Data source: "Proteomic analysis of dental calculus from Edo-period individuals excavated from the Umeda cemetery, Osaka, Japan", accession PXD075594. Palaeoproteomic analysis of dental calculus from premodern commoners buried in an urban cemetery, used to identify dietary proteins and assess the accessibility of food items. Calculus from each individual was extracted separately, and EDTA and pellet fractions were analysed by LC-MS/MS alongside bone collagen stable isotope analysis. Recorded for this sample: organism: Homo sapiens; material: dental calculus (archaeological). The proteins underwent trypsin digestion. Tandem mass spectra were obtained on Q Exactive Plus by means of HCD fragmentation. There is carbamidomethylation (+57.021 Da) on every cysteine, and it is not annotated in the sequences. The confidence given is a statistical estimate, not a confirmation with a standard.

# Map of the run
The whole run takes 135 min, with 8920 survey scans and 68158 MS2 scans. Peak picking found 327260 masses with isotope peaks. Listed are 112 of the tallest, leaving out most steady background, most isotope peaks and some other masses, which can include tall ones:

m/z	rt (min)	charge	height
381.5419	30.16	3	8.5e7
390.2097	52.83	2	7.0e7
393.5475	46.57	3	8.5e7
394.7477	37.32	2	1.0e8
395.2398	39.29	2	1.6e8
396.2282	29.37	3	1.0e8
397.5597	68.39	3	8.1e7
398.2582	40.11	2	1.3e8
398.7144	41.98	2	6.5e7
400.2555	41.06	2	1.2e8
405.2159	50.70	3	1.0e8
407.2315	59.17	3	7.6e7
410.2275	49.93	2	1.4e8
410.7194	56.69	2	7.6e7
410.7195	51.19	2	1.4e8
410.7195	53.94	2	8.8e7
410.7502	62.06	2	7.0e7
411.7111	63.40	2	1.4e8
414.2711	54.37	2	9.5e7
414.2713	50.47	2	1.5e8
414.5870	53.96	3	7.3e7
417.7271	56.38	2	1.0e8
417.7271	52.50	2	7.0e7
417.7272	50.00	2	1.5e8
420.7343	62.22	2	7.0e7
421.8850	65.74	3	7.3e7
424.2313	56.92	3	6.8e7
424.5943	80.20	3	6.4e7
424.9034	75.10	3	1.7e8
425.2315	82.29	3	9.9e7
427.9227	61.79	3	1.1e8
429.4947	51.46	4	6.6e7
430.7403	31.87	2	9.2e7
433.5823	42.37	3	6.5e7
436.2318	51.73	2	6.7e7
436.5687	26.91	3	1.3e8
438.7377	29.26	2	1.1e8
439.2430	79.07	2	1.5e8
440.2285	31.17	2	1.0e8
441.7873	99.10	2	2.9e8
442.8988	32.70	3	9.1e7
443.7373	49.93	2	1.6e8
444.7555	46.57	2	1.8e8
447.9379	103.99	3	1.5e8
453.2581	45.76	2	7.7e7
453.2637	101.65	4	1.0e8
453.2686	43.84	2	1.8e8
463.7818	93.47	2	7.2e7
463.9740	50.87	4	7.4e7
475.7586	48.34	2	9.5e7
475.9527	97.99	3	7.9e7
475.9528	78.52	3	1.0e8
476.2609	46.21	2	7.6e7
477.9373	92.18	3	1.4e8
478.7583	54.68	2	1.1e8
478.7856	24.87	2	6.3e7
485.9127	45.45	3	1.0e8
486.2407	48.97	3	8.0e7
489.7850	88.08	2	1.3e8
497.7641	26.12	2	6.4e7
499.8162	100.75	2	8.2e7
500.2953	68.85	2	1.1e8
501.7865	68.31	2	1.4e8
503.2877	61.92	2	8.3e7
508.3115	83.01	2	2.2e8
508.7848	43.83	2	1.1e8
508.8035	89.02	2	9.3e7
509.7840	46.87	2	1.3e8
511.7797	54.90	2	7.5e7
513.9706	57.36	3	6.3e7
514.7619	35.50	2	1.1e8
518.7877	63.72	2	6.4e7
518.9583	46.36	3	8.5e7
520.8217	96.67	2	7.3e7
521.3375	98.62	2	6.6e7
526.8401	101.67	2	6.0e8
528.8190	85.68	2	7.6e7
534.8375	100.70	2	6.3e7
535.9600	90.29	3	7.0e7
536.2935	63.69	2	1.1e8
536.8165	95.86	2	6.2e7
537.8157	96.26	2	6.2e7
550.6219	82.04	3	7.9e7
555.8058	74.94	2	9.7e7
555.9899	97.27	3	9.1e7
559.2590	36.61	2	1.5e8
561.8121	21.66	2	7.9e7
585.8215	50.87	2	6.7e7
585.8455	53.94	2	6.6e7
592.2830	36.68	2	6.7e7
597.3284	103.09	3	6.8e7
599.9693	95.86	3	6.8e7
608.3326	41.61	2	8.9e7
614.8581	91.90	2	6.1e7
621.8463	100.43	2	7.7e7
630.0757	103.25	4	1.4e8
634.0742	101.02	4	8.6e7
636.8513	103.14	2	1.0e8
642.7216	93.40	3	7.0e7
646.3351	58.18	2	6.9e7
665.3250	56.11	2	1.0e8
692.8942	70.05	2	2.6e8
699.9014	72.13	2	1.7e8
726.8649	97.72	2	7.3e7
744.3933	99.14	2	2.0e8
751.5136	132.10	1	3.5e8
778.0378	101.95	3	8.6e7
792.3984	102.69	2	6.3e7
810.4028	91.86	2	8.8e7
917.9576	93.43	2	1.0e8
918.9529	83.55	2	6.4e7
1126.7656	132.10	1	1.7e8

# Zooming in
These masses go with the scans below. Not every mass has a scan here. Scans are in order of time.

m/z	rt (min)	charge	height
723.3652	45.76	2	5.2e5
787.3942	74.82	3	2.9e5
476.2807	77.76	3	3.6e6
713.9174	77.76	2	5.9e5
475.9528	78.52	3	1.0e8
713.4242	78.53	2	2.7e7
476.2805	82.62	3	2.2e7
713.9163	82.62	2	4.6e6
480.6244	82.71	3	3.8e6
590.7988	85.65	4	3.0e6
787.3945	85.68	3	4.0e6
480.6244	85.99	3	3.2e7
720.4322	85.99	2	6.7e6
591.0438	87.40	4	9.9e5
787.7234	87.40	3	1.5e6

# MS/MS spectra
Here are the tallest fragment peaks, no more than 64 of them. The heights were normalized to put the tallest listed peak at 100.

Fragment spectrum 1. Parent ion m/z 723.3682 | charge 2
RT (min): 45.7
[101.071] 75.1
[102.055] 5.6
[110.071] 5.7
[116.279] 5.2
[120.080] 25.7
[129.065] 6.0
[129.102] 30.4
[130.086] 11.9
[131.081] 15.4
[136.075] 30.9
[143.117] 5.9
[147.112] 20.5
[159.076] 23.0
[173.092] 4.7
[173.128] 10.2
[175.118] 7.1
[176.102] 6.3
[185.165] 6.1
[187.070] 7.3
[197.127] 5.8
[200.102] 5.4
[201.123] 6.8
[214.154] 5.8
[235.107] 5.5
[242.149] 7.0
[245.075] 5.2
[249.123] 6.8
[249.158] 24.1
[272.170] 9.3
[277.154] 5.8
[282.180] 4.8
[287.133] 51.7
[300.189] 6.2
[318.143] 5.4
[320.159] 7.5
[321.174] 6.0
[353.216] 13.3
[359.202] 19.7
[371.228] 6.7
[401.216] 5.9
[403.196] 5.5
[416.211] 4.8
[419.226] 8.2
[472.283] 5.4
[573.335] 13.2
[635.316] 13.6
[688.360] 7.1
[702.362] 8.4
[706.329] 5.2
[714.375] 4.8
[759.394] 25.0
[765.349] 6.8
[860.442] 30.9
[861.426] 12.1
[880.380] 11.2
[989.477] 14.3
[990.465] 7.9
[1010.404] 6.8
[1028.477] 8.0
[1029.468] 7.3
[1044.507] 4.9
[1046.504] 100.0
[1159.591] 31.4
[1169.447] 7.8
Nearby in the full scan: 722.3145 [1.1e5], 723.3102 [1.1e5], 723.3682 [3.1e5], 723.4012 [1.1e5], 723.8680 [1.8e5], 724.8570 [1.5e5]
Assignment: SAQIGQ[+0.9840]TGETISPR (98%)
Fragment matches:
  175.118 y1 +R
  272.170 y2 +P
  359.202 y3 +S
  472.283 y4 +I
  573.335 y5 +T
  759.394 y7 +GE
  860.442 y8 +T
  989.477 y9 +Q[+0.9840]
  1046.504 y10 +G
  1159.591 y11 +I
  159.076 b2 +SA
  287.133 b3 +Q
  635.316 y12-H2O(2+)
  131.081 a2
  173.128 IS-CO internal
  187.070 GQ[+0.9840] internal
  200.102 AQ internal
  201.123 IS internal
  214.154 QI-CO internal
  242.149 QI internal
  101.071 immonium Q
  102.055 immonium E

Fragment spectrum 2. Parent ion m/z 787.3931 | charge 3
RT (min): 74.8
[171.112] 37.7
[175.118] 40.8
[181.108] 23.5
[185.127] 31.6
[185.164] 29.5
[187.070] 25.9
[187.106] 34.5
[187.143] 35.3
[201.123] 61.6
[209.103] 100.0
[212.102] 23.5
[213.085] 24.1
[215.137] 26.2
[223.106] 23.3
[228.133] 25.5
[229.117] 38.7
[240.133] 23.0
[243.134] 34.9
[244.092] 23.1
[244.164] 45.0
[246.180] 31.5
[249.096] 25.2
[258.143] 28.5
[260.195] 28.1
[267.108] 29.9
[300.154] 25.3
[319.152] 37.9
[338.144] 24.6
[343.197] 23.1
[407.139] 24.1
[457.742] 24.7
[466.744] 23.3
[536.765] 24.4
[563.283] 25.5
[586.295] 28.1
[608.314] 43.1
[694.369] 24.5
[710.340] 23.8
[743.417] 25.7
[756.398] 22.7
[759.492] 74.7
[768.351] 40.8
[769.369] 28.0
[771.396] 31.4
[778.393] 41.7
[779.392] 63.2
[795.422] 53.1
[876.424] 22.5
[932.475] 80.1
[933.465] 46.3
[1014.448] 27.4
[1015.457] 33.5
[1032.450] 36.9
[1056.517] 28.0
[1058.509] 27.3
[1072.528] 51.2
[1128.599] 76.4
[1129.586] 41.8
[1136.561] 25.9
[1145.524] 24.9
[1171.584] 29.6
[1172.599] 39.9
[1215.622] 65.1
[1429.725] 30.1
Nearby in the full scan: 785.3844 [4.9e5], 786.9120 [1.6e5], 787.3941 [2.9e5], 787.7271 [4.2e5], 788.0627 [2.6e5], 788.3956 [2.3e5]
Assignment: HAQGTICYTISPVHTVEGYVK (99%)
Fragment matches:
  246.180 y2 +VK
  694.369 y6
  795.422 y7 +T
  932.475 y8 +H
  466.744 y8(2+)
  1128.599 y10 +PV
  1215.622 y11 +S
  933.465 y16(2+)
  209.103 b2 +HA
  608.314 b6
  768.351 b7 +C
  1032.450 b9 +YT
  1145.524 b10 +I
  778.393 y7-NH3
  457.742 y8-H2O(2+)
  319.152 b3-H2O
  1014.448 b9-H2O
  181.108 a2
  1015.457 b9-H2O 13C

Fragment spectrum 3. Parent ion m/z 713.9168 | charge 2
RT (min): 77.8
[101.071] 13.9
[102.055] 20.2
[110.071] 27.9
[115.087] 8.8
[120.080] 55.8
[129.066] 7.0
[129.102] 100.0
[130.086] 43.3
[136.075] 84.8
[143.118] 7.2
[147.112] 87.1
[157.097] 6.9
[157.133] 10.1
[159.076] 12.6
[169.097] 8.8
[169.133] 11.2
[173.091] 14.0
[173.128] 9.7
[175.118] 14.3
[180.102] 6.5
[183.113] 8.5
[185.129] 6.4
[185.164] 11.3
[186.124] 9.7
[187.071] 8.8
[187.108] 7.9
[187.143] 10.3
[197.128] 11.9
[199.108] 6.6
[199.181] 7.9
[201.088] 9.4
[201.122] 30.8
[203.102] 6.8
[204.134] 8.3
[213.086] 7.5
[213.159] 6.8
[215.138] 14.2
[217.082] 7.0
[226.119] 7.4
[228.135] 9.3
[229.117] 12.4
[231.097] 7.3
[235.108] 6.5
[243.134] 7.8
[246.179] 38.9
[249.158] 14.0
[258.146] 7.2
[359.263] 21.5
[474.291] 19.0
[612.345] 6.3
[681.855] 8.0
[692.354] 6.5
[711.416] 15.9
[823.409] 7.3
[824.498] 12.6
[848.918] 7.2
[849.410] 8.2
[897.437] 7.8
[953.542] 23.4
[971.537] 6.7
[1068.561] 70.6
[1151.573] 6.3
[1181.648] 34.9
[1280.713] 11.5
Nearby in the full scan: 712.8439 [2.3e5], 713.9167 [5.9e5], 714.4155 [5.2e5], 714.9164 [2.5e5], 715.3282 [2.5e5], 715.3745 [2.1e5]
Assignment: GVAREVVLQ[+0.9840]DIVK (99%)
Fragment matches:
  147.112 y1 +K
  246.179 y2 +V
  359.263 y3 +I
  474.291 y4 +D
  157.097 b2 +GV
  228.135 b3 +A
  612.345 b6 +REV
  711.416 b7 +V
  824.498 b8 +L
  953.542 b9 +Q[+0.9840]
  1068.561 b10 +D
  1181.648 b11 +I
  1280.713 b12 +V
  130.086 y1-NH3
  129.102 a2
  185.164 VL-CO internal
  201.122 EV-CO internal
  213.159 VL internal
  215.138 LQ[+0.9840]-CO internal
  229.117 EV internal
  243.134 LQ[+0.9840] internal
  102.055 immonium E

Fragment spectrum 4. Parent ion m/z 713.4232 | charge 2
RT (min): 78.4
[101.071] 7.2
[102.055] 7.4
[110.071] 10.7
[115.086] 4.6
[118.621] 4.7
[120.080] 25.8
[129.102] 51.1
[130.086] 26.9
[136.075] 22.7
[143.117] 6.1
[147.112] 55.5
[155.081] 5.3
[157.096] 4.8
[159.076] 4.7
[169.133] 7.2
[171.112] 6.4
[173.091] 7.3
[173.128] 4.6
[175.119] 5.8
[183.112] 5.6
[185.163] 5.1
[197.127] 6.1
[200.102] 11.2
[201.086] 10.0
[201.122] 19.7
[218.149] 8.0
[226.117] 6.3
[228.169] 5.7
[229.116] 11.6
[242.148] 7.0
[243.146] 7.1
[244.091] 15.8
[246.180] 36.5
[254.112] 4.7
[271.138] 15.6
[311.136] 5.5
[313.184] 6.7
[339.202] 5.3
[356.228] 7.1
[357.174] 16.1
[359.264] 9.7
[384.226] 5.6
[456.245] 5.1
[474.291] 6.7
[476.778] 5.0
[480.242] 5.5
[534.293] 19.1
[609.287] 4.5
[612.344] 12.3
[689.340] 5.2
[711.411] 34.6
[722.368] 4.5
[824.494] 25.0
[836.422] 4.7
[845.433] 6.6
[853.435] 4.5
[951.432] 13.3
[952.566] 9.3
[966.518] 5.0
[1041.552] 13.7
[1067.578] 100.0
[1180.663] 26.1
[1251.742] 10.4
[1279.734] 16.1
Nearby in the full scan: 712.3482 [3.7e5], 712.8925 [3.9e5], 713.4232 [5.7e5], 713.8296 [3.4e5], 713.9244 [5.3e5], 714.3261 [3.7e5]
Relative to scan 3, the neutral mass is about 0.99 Da lighter. Recurring here: scan 3's b2, b6, b7, b8, y1, y2, y3 and y4. Moved by the same mass: that scan's b10 to 1067.578, b11 to 1180.663, b12 to 1279.734.
Assignment: GVAREVVLQDIVK (99%)
Fragment matches:
  147.112 y1 +K
  246.180 y2 +V
  359.264 y3 +I
  474.291 y4 +D
  157.096 b2 +GV
  612.344 b6
  711.411 b7 +V
  824.494 b8 +L
  476.778 b9(2+) +Q
  1067.578 b10 +D
  534.293 b10(2+)
  1180.663 b11 +I
  1279.734 b12 +V
  130.086 y1-NH3
  228.169 y2-H2O
  1251.742 y11-H2O
  129.102 a2
  143.117 VA-CO internal
  171.112 VA internal
  201.122 EV-CO internal
  229.116 EV internal
  242.148 LQ internal
  244.091 QD internal
  357.174 LQD internal
  456.245 VLQD internal
  101.071 immonium Q
  102.055 immonium E

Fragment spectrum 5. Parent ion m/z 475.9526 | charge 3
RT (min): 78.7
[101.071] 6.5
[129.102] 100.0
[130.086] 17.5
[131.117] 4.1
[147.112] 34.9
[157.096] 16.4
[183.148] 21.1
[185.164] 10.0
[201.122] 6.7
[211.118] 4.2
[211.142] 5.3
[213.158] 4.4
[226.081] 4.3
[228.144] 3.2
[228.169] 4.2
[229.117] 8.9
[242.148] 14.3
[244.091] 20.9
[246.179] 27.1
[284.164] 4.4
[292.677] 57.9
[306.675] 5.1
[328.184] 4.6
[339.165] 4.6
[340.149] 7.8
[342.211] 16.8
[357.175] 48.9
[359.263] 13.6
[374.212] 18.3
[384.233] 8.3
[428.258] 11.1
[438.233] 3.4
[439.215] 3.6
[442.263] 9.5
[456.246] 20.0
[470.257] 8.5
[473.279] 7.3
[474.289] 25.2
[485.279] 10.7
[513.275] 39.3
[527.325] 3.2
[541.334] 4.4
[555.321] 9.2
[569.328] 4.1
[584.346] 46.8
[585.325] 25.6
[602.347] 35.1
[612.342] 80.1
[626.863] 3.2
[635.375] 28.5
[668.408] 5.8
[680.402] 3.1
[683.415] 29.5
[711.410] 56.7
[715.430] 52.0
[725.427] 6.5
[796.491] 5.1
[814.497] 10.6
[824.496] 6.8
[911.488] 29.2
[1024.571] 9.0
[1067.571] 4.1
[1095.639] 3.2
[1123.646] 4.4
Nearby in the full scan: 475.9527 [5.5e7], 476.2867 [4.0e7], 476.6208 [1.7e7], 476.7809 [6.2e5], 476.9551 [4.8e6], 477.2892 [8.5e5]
Same neutral mass as scan 4, in a different charge state and at about the same time. The peaks in common include that scan's b6, b7, b8, b10, y1, y2, y3 and y4.
Assignment: GVAREVVLQDIVK (99%)
Fragment matches:
  147.112 y1 +K
  246.179 y2 +V
  359.263 y3 +I
  474.289 y4 +D
  602.347 y5 +Q
  715.430 y6 +L
  814.497 y7 +V
  635.375 y11(2+)
  157.096 b2 +GV
  384.233 b4 +AR
  513.275 b5 +E
  612.342 b6 +V
  306.675 b6(2+)
  711.410 b7 +V
  824.496 b8 +L
  1067.571 b10 +QD
  130.086 y1-NH3
  228.169 y2-H2O
  585.325 y5-NH3
  796.491 y7-H2O
  626.863 y11-NH3(2+)
  129.102 a2
  485.279 a5
  584.346 a6
  683.415 a7
  185.164 VL-CO internal
  201.122 EV-CO internal
  213.158 VL internal
  228.144 AR internal
  229.117 EV internal
  242.148 LQ internal
  244.091 QD internal
  328.184 EVV internal
  357.175 LQD internal
  456.246 VLQD internal
  470.257 LQDI internal
  101.071 immonium Q

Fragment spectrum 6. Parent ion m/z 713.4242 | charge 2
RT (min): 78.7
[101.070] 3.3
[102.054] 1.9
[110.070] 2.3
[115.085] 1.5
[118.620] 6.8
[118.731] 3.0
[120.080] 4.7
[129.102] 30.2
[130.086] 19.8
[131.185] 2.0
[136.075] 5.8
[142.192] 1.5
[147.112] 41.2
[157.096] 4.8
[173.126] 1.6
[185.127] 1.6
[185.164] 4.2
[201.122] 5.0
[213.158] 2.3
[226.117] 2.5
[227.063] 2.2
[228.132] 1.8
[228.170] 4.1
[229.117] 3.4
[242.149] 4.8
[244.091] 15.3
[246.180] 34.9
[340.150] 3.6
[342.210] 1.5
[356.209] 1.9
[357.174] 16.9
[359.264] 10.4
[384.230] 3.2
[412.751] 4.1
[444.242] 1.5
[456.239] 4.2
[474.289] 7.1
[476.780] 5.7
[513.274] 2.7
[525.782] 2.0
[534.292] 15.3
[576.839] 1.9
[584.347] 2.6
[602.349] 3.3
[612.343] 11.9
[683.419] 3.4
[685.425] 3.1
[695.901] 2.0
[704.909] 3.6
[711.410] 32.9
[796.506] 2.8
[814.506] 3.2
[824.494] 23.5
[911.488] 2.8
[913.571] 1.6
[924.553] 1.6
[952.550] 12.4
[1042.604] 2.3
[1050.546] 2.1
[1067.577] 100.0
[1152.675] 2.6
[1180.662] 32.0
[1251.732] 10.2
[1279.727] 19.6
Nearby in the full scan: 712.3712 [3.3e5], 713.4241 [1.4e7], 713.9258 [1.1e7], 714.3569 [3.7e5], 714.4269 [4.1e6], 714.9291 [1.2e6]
The same precursor as scan 4 and at about the same time. The peaks in common include that scan's b10, b10(2+), b11, b12, y1, y2, y3 and y4.
Assignment: GVAREVVLQDIVK (99%)
Fragment matches:
  147.112 y1 +K
  246.180 y2 +V
  359.264 y3 +I
  474.289 y4 +D
  602.349 y5 +Q
  814.506 y7 +VL
  913.571 y8 +V
  1042.604 y9 +E
  157.096 b2 +GV
  228.132 b3 +A
  384.230 b4 +R
  513.274 b5 +E
  612.343 b6 +V
  711.410 b7 +V
  356.209 b7(2+)
  824.494 b8 +L
  412.751 b8(2+)
  952.550 b9 +Q
  476.780 b9(2+)
  1067.577 b10 +D
  534.292 b10(2+)
  1180.662 b11 +I
  1279.727 b12 +V
  130.086 y1-NH3
  228.170 y2-H2O
  1251.732 y11-H2O
  1050.546 b10-NH3
  525.782 b10-NH3(2+)
  129.102 a2
  584.347 a6
  683.419 a7
  924.553 a9
  704.909 p-NH3(2+)
  185.164 VL-CO internal
  201.122 EV-CO internal
  213.158 VL internal
  229.117 EV internal
  242.149 LQ internal
  244.091 QD internal
  357.174 LQD internal
  101.070 immonium Q
  102.054 immonium E

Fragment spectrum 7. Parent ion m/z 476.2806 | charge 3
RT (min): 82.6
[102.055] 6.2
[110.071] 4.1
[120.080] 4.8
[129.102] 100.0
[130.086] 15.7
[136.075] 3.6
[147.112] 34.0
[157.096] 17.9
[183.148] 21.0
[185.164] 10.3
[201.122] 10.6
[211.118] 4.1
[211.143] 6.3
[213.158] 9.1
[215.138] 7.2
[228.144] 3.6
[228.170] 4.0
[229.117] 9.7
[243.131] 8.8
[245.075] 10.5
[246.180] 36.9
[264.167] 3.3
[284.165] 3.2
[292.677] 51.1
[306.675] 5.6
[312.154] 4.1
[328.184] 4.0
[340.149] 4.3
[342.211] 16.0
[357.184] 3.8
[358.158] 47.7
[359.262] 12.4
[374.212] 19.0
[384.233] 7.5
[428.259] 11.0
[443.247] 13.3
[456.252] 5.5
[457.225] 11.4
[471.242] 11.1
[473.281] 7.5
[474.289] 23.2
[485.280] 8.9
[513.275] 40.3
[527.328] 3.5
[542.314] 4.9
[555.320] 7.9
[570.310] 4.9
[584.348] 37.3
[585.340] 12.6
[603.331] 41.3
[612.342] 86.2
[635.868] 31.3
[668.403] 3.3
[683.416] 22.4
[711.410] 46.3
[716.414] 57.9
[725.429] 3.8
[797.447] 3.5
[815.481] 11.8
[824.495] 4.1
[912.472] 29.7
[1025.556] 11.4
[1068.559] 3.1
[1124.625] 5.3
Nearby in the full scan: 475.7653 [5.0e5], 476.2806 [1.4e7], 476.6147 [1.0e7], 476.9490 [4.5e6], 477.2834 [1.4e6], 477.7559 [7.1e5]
Same neutral mass as scan 3, at another charge, but 5 min later. Shared peaks include scan 3's b6, b7, b8, b10, y1, y2, y3 and y4.
Assignment: GVAREVVLQ[+0.9840]DIVK (99%)
Fragment matches:
  147.112 y1 +K
  246.180 y2 +V
  359.262 y3 +I
  474.289 y4 +D
  603.331 y5 +Q[+0.9840]
  716.414 y6 +L
  815.481 y7 +V
  635.868 y11(2+)
  157.096 b2 +GV
  384.233 b4 +AR
  513.275 b5 +E
  612.342 b6 +V
  306.675 b6(2+)
  711.410 b7 +V
  824.495 b8 +L
  1068.559 b10 +Q[+0.9840]D
  130.086 y1-NH3
  228.170 y2-H2O
  129.102 a2
  485.280 a5
  584.348 a6
  683.416 a7
  185.164 VL-CO internal
  201.122 EV-CO internal
  213.158 VL internal
  215.138 LQ[+0.9840]-CO internal
  228.144 AR internal
  229.117 EV internal
  243.131 LQ[+0.9840] internal
  245.075 Q[+0.9840]D internal
  328.184 EVV internal
  357.184 ARE internal
  358.158 LQ[+0.9840]D internal
  456.252 VARE internal
  457.225 VLQ[+0.9840]D internal
  471.242 LQ[+0.9840]DI internal
  102.055 immonium E

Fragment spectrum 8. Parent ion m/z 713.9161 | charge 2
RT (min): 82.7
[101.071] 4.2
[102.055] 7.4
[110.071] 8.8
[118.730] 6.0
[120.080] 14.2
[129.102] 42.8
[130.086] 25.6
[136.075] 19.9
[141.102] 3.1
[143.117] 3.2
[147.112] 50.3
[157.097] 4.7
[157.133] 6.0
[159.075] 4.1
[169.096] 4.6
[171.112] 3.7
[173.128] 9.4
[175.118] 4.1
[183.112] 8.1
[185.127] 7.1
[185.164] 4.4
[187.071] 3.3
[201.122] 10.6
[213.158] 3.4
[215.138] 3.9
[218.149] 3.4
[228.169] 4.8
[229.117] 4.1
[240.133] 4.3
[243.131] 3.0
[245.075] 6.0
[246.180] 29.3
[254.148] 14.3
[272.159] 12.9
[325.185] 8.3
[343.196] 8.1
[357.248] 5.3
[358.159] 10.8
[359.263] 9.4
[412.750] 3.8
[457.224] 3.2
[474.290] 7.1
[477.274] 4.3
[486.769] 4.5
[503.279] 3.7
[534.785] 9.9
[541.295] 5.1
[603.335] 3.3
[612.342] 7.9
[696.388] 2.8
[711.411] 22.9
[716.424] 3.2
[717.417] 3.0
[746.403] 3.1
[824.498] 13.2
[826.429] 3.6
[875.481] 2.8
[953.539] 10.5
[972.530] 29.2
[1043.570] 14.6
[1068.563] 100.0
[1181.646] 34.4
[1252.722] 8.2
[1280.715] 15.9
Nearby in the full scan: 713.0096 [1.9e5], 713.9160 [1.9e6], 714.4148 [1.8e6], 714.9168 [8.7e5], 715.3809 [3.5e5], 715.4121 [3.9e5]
The same precursor as scan 3, but 5 min later. The peaks in common include that scan's b9, b10, b11, b12, y1, y2, y3 and y4.
Assignment: GVAREVVLQ[+0.9840]DIVK (99%)
Fragment matches:
  147.112 y1 +K
  246.180 y2 +V
  359.263 y3 +I
  474.290 y4 +D
  603.335 y5 +Q[+0.9840]
  157.097 b2 +GV
  612.342 b6
  711.411 b7 +V
  824.498 b8 +L
  412.750 b8(2+)
  953.539 b9 +Q[+0.9840]
  477.274 b9(2+)
  1068.563 b10 +D
  534.785 b10(2+)
  1181.646 b11 +I
  1280.715 b12 +V
  130.086 y1-NH3
  228.169 y2-H2O
  1252.722 y11-H2O
  129.102 a2
  143.117 VA-CO internal
  171.112 VA internal
  185.164 VL-CO internal
  201.122 EV-CO internal
  213.158 VL internal
  215.138 LQ[+0.9840]-CO internal
  229.117 EV internal
  243.131 LQ[+0.9840] internal
  245.075 Q[+0.9840]D internal
  358.159 LQ[+0.9840]D internal
  457.224 VLQ[+0.9840]D internal
  102.055 immonium E

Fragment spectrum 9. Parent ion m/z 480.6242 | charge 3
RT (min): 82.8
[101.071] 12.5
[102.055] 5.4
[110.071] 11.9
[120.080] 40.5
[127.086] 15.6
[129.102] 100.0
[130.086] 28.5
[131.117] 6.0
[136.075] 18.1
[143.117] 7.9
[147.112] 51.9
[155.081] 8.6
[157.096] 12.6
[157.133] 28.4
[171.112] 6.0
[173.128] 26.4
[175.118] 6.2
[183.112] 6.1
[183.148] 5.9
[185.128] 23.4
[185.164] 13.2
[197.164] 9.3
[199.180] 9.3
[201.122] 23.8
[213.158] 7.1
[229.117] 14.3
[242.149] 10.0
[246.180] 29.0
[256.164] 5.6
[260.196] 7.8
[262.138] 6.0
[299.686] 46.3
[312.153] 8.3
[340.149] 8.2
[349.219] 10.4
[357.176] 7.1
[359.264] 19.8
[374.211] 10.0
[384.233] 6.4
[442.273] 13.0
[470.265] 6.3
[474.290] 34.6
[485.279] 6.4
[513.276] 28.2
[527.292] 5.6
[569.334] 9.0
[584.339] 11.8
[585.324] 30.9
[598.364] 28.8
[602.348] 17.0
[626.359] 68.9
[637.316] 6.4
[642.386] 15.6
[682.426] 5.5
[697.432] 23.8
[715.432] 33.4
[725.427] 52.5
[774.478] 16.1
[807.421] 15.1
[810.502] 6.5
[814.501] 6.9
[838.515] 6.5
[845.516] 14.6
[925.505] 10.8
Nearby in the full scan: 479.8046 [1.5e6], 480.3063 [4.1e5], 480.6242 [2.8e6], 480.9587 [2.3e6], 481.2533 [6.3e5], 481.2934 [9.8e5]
Compared with scan 5, the neutral mass is about 14.01 Da heavier. Shared peaks include scan 5's b4, y1, y2, y3, y4, y5, y6 and y7. Moved by the same mass, divided by the ion's charge: that scan's b5 to 527.292, b6 to 626.359, b7 to 725.427, b8 to 838.515, y11(2+) to 642.386.
Assignment: GVARE[+14.0157]VVLQDIVK (70%); GVAR[+14.0157]EVVLQDIVK (15%)
Same sequence; the site is what is uncertain.
Fragment matches for the first candidate:
  147.112 y1 +K
  246.180 y2 +V
  359.264 y3 +I
  474.290 y4 +D
  602.348 y5 +Q
  715.432 y6 +L
  814.501 y7 +V
  642.386 y11(2+)
  157.096 b2 +GV
  384.233 b4 +AR
  527.292 b5 +E[+14.0157]
  626.359 b6 +V
  725.427 b7 +V
  838.515 b8 +L
  130.086 y1-NH3
  584.339 y5-H2O
  585.324 y5-NH3
  129.102 a2
  598.364 a6
  697.432 a7
  143.117 VA-CO internal
  171.112 VA internal
  185.164 VL-CO internal
  201.122 DI-CO internal
  213.158 VL internal
  229.117 DI internal
  242.149 LQ internal
  357.176 LQD internal
  101.071 immonium Q

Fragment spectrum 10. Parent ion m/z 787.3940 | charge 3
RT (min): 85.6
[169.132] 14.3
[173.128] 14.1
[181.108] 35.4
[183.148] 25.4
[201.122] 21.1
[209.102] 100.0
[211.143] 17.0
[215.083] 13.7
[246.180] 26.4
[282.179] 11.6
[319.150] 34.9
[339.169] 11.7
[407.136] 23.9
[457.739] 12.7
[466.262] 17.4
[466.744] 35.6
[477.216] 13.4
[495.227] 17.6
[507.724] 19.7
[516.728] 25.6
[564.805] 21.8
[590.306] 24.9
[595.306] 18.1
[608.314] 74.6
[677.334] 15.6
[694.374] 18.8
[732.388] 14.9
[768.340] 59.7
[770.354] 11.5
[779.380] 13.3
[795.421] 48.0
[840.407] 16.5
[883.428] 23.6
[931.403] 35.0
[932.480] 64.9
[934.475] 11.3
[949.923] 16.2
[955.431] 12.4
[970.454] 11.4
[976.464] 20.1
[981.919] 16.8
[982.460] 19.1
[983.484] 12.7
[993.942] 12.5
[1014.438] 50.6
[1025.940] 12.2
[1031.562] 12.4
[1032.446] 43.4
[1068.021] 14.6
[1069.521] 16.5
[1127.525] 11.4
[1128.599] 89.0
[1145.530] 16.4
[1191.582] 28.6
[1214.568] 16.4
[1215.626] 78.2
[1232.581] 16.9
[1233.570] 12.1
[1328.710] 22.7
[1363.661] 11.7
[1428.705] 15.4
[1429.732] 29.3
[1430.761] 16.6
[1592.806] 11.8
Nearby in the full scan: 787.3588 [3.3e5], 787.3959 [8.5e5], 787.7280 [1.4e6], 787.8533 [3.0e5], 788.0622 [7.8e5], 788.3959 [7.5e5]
Same precursor as scan 2, but 11 min later. The peaks in common include that scan's b10, y2, y6, y7, y8, y8(2+), y10 and y11.
Assignment: HAQGTICYTISPVHTVEGYVK (99%)
Fragment matches:
  246.180 y2 +VK
  466.262 y4 +GY
  595.306 y5 +E
  694.374 y6 +V
  795.421 y7 +T
  932.480 y8 +H
  466.744 y8(2+)
  1128.599 y10 +PV
  564.805 y10(2+)
  1215.626 y11 +S
  1328.710 y12 +I
  1592.806 y14 +YT
  209.102 b2 +HA
  495.227 b5 +QGT
  608.314 b6 +I
  768.340 b7 +C
  931.403 b8 +Y
  1032.446 b9 +T
  516.728 b9(2+)
  1145.530 b10 +I
  1232.581 b11 +S
  1428.705 b13 +PV
  883.428 b16(2+) +HTV
  976.464 b18(2+) +EG
  457.739 y8-H2O(2+)
  1068.021 y19-NH3(2+)
  319.150 b3-H2O
  477.216 b5-H2O
  590.306 b6-H2O
  1014.438 b9-H2O
  507.724 b9-H2O(2+)
  1127.525 b10-H2O
  1214.568 b11-H2O
  181.108 a2
  173.128 IS-CO internal
  201.122 IS internal

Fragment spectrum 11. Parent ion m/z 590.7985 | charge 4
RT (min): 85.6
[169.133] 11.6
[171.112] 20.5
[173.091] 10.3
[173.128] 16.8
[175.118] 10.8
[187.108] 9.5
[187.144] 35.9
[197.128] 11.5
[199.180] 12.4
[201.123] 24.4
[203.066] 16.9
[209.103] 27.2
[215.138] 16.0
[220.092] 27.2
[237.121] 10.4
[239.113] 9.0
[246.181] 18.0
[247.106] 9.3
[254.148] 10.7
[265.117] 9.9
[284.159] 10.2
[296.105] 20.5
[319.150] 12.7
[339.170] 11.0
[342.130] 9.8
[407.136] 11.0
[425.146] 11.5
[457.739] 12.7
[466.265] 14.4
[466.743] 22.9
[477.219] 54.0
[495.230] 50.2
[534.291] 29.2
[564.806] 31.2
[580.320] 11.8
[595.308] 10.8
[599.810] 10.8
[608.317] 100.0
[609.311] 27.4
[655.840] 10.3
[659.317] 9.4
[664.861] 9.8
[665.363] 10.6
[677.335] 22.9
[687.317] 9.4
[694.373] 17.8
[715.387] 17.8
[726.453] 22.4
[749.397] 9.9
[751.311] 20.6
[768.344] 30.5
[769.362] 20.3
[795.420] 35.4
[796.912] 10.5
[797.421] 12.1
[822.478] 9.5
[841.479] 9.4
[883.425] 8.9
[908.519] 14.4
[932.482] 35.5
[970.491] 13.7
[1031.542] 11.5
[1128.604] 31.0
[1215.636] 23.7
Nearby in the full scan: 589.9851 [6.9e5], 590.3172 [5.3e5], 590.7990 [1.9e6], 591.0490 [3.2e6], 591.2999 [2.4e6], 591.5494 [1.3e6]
The same neutral mass as scan 10, in a different charge state and at about the same time. Shared peaks include that scan's y5, y6, y7, y8, y8(2+), y10, y10(2+) and y11.
Assignment: HAQGTICYTISPVHTVEGYVK (99%)
Fragment matches:
  246.181 y2 +VK
  466.265 y4 +GY
  595.308 y5 +E
  694.373 y6 +V
  795.420 y7 +T
  932.482 y8 +H
  466.743 y8(2+)
  1031.542 y9 +V
  1128.604 y10 +P
  564.806 y10(2+)
  1215.636 y11 +S
  664.861 y12(2+) +I
  715.387 y13(2+) +T
  796.912 y14(2+) +Y
  209.103 b2 +HA
  495.230 b5 +QGT
  608.317 b6 +I
  768.344 b7 +C
  457.739 y8-H2O(2+)
  599.810 y11-NH3(2+)
  319.150 b3-H2O
  477.219 b5-H2O
  239.113 b5-H2O(2+)
  751.311 b7-NH3
  580.320 a6
  169.133 PV-CO internal
  173.128 IS-CO internal
  187.144 TI-CO internal
  197.128 PV internal
  201.123 IS internal
  215.138 TI internal
  237.121 YT-CO internal
  247.106 YT-H2O internal
  265.117 YT internal
  284.159 SPV internal
  407.136 CYT-H2O internal
  425.146 CYT internal
  665.363 y12(2+) 13C
  797.421 y14(2+) 13C

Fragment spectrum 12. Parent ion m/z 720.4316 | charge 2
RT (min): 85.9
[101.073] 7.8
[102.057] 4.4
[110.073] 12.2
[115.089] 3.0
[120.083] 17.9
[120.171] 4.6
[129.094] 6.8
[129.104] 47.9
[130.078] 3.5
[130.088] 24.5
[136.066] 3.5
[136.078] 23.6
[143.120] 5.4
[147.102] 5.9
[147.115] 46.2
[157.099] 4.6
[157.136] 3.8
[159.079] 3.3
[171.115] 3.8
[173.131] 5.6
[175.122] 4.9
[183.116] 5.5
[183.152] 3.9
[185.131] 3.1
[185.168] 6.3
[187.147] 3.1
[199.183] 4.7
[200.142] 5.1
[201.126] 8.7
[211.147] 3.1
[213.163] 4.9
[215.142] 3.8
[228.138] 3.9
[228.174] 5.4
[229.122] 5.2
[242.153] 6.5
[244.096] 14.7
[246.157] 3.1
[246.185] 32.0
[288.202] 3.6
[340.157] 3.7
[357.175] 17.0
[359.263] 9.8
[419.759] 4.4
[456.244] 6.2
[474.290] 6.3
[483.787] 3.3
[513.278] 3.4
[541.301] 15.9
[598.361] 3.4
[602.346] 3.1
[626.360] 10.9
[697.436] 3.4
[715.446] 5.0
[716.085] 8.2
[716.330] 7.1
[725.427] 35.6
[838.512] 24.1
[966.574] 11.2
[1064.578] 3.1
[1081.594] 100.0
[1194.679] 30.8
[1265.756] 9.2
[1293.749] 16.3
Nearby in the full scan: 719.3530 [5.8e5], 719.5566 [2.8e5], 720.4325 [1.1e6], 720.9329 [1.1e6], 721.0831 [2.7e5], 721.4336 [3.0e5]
Relative to scan 5, the neutral mass is about 14.01 Da heavier. The peaks in common include scan 5's b2, y1, y2, y3, y4 and y5. Moved by the same mass: that scan's b6 to 626.360, b7 to 725.427, b8 to 838.512, b10 to 1081.594.
Assignment: GVAR[+14.0157]EVVLQDIVK (50%); GVARE[+14.0157]VVLQDIVK (30%)
Same sequence; the site is what is uncertain.
Fragment matches for the first candidate:
  147.115 y1 +K
  246.185 y2 +V
  359.263 y3 +I
  474.290 y4 +D
  602.346 y5 +Q
  157.099 b2 +GV
  228.138 b3 +A
  626.360 b6 +R[+14.0157]EV
  725.427 b7 +V
  838.512 b8 +L
  419.759 b8(2+)
  966.574 b9 +Q
  483.787 b9(2+)
  1081.594 b10 +D
  541.301 b10(2+)
  1194.679 b11 +I
  1293.749 b12 +V
  130.088 y1-NH3
  598.361 y10-NH3(2+)
  1265.756 y11-H2O
  1064.578 b10-NH3
  129.104 a2
  200.142 a3
  697.436 a7
  357.175 LQD internal
  456.244 VLQD internal

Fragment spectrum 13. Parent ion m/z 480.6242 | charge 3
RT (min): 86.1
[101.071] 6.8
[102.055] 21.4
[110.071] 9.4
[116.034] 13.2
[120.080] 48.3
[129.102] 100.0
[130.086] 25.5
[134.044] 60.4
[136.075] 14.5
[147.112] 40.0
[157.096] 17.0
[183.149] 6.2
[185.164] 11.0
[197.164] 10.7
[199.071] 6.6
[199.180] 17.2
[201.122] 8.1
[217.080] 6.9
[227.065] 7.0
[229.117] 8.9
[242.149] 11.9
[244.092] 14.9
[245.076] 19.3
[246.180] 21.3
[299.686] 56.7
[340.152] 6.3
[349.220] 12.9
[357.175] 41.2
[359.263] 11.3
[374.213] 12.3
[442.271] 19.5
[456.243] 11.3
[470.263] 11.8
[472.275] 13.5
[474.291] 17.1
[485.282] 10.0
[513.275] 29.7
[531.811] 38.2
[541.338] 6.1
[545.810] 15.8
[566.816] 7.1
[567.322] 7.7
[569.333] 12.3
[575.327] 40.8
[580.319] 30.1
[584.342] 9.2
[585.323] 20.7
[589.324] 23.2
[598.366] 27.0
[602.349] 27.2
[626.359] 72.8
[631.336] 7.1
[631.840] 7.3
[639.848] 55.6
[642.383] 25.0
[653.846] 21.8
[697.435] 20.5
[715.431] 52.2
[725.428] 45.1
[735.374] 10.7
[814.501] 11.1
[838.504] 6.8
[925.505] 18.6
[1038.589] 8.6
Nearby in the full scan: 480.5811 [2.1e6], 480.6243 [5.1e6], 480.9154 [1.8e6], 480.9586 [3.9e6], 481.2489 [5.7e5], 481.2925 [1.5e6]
Assignment: GVAR[+14.0157]EVVLQDIVK (45%); GVARE[+14.0157]VVLQDIVK (25%)
Same sequence; the site is what is uncertain.
Fragment matches for the first candidate:
  147.112 y1 +K
  246.180 y2 +V
  359.263 y3 +I
  474.291 y4 +D
  602.349 y5 +Q
  715.431 y6 +L
  814.501 y7 +V
  642.383 y11(2+)
  157.096 b2 +GV
  626.359 b6
  725.428 b7 +V
  838.504 b8 +L
  130.086 y1-NH3
  584.342 y5-H2O
  585.323 y5-NH3
  589.324 b11-NH3(2+)
  129.102 a2
  598.366 a6
  697.435 a7
  201.122 EV-CO internal
  229.117 EV internal
  242.149 LQ internal
  244.092 QD internal
  357.175 LQD internal
  456.243 VLQD internal
  101.071 immonium Q
  102.055 immonium E

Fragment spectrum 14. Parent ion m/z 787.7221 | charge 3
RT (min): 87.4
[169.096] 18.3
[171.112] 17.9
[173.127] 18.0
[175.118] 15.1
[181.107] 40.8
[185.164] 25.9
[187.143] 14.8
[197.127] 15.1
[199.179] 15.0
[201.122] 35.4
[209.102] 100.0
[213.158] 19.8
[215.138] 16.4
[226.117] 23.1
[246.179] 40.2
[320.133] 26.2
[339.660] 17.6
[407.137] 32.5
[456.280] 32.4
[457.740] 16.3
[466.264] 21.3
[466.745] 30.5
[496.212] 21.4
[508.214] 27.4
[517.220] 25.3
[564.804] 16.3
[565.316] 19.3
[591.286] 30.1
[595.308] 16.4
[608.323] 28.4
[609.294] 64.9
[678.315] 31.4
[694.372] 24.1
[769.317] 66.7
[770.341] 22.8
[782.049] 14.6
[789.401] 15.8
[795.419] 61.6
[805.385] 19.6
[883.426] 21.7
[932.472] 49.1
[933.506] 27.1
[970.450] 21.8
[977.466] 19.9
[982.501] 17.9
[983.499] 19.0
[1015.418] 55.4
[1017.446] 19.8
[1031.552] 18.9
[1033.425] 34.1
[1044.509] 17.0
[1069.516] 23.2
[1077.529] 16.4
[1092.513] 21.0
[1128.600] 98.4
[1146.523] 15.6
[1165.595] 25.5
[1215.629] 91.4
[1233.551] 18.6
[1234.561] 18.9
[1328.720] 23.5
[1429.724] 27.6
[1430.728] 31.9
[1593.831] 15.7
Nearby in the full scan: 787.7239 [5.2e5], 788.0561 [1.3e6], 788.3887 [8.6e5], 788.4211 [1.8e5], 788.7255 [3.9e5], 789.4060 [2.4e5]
Against scan 11, the neutral mass is about 0.98 Da heavier. Shared peaks include scan 11's y6, y7, y8, y8(2+), y9, y10, y10(2+) and y11. Moved by the same mass: that scan's b5 to 496.212, b6 to 609.294, b7 to 769.317.
Assignment: HAQ[+0.9840]GTICYTISPVHTVEGYVK (98%)
Fragment matches:
  246.179 y2 +VK
  466.264 y4 +GY
  595.308 y5 +E
  694.372 y6 +V
  795.419 y7 +T
  932.472 y8 +H
  466.745 y8(2+)
  1031.552 y9 +V
  1128.600 y10 +P
  564.804 y10(2+)
  1215.629 y11 +S
  608.323 y11(2+)
  1328.720 y12 +I
  209.102 b2 +HA
  496.212 b5 +Q[+0.9840]GT
  609.294 b6 +I
  769.317 b7 +C
  1033.425 b9 +YT
  517.220 b9(2+)
  1146.523 b10 +I
  1233.551 b11 +S
  457.740 y8-H2O(2+)
  320.133 b3-H2O
  591.286 b6-H2O
  1015.418 b9-H2O
  508.214 b9-H2O(2+)
  181.107 a2
  782.049 p-NH3(3+)
  173.127 IS-CO internal
  187.143 TI-CO internal
  197.127 PV internal
  201.122 IS internal
  215.138 TI internal
  1234.561 b11 13C

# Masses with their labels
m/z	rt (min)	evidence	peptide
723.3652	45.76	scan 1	SAQIGQ[+0.9840]TGETISPR
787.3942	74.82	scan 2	HAQGTICYTISPVHTVEGYVK
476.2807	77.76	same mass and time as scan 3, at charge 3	GVAREVVLQ[+0.9840]DIVK
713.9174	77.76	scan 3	GVAREVVLQ[+0.9840]DIVK
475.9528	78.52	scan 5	GVAREVVLQDIVK
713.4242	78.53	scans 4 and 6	GVAREVVLQDIVK
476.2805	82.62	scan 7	GVAREVVLQ[+0.9840]DIVK
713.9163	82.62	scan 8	GVAREVVLQ[+0.9840]DIVK
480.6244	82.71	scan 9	GVARE[+14.0157]VVLQDIVK (site uncertain)
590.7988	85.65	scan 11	HAQGTICYTISPVHTVEGYVK
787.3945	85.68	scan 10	HAQGTICYTISPVHTVEGYVK
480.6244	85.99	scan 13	GVAR[+14.0157]EVVLQDIVK (only a guess)
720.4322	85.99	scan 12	GVAR[+14.0157]EVVLQDIVK (uncertain)
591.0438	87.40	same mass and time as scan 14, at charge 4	HAQ[+0.9840]GTICYTISPVHTVEGYVK
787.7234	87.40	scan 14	HAQ[+0.9840]GTICYTISPVHTVEGYVK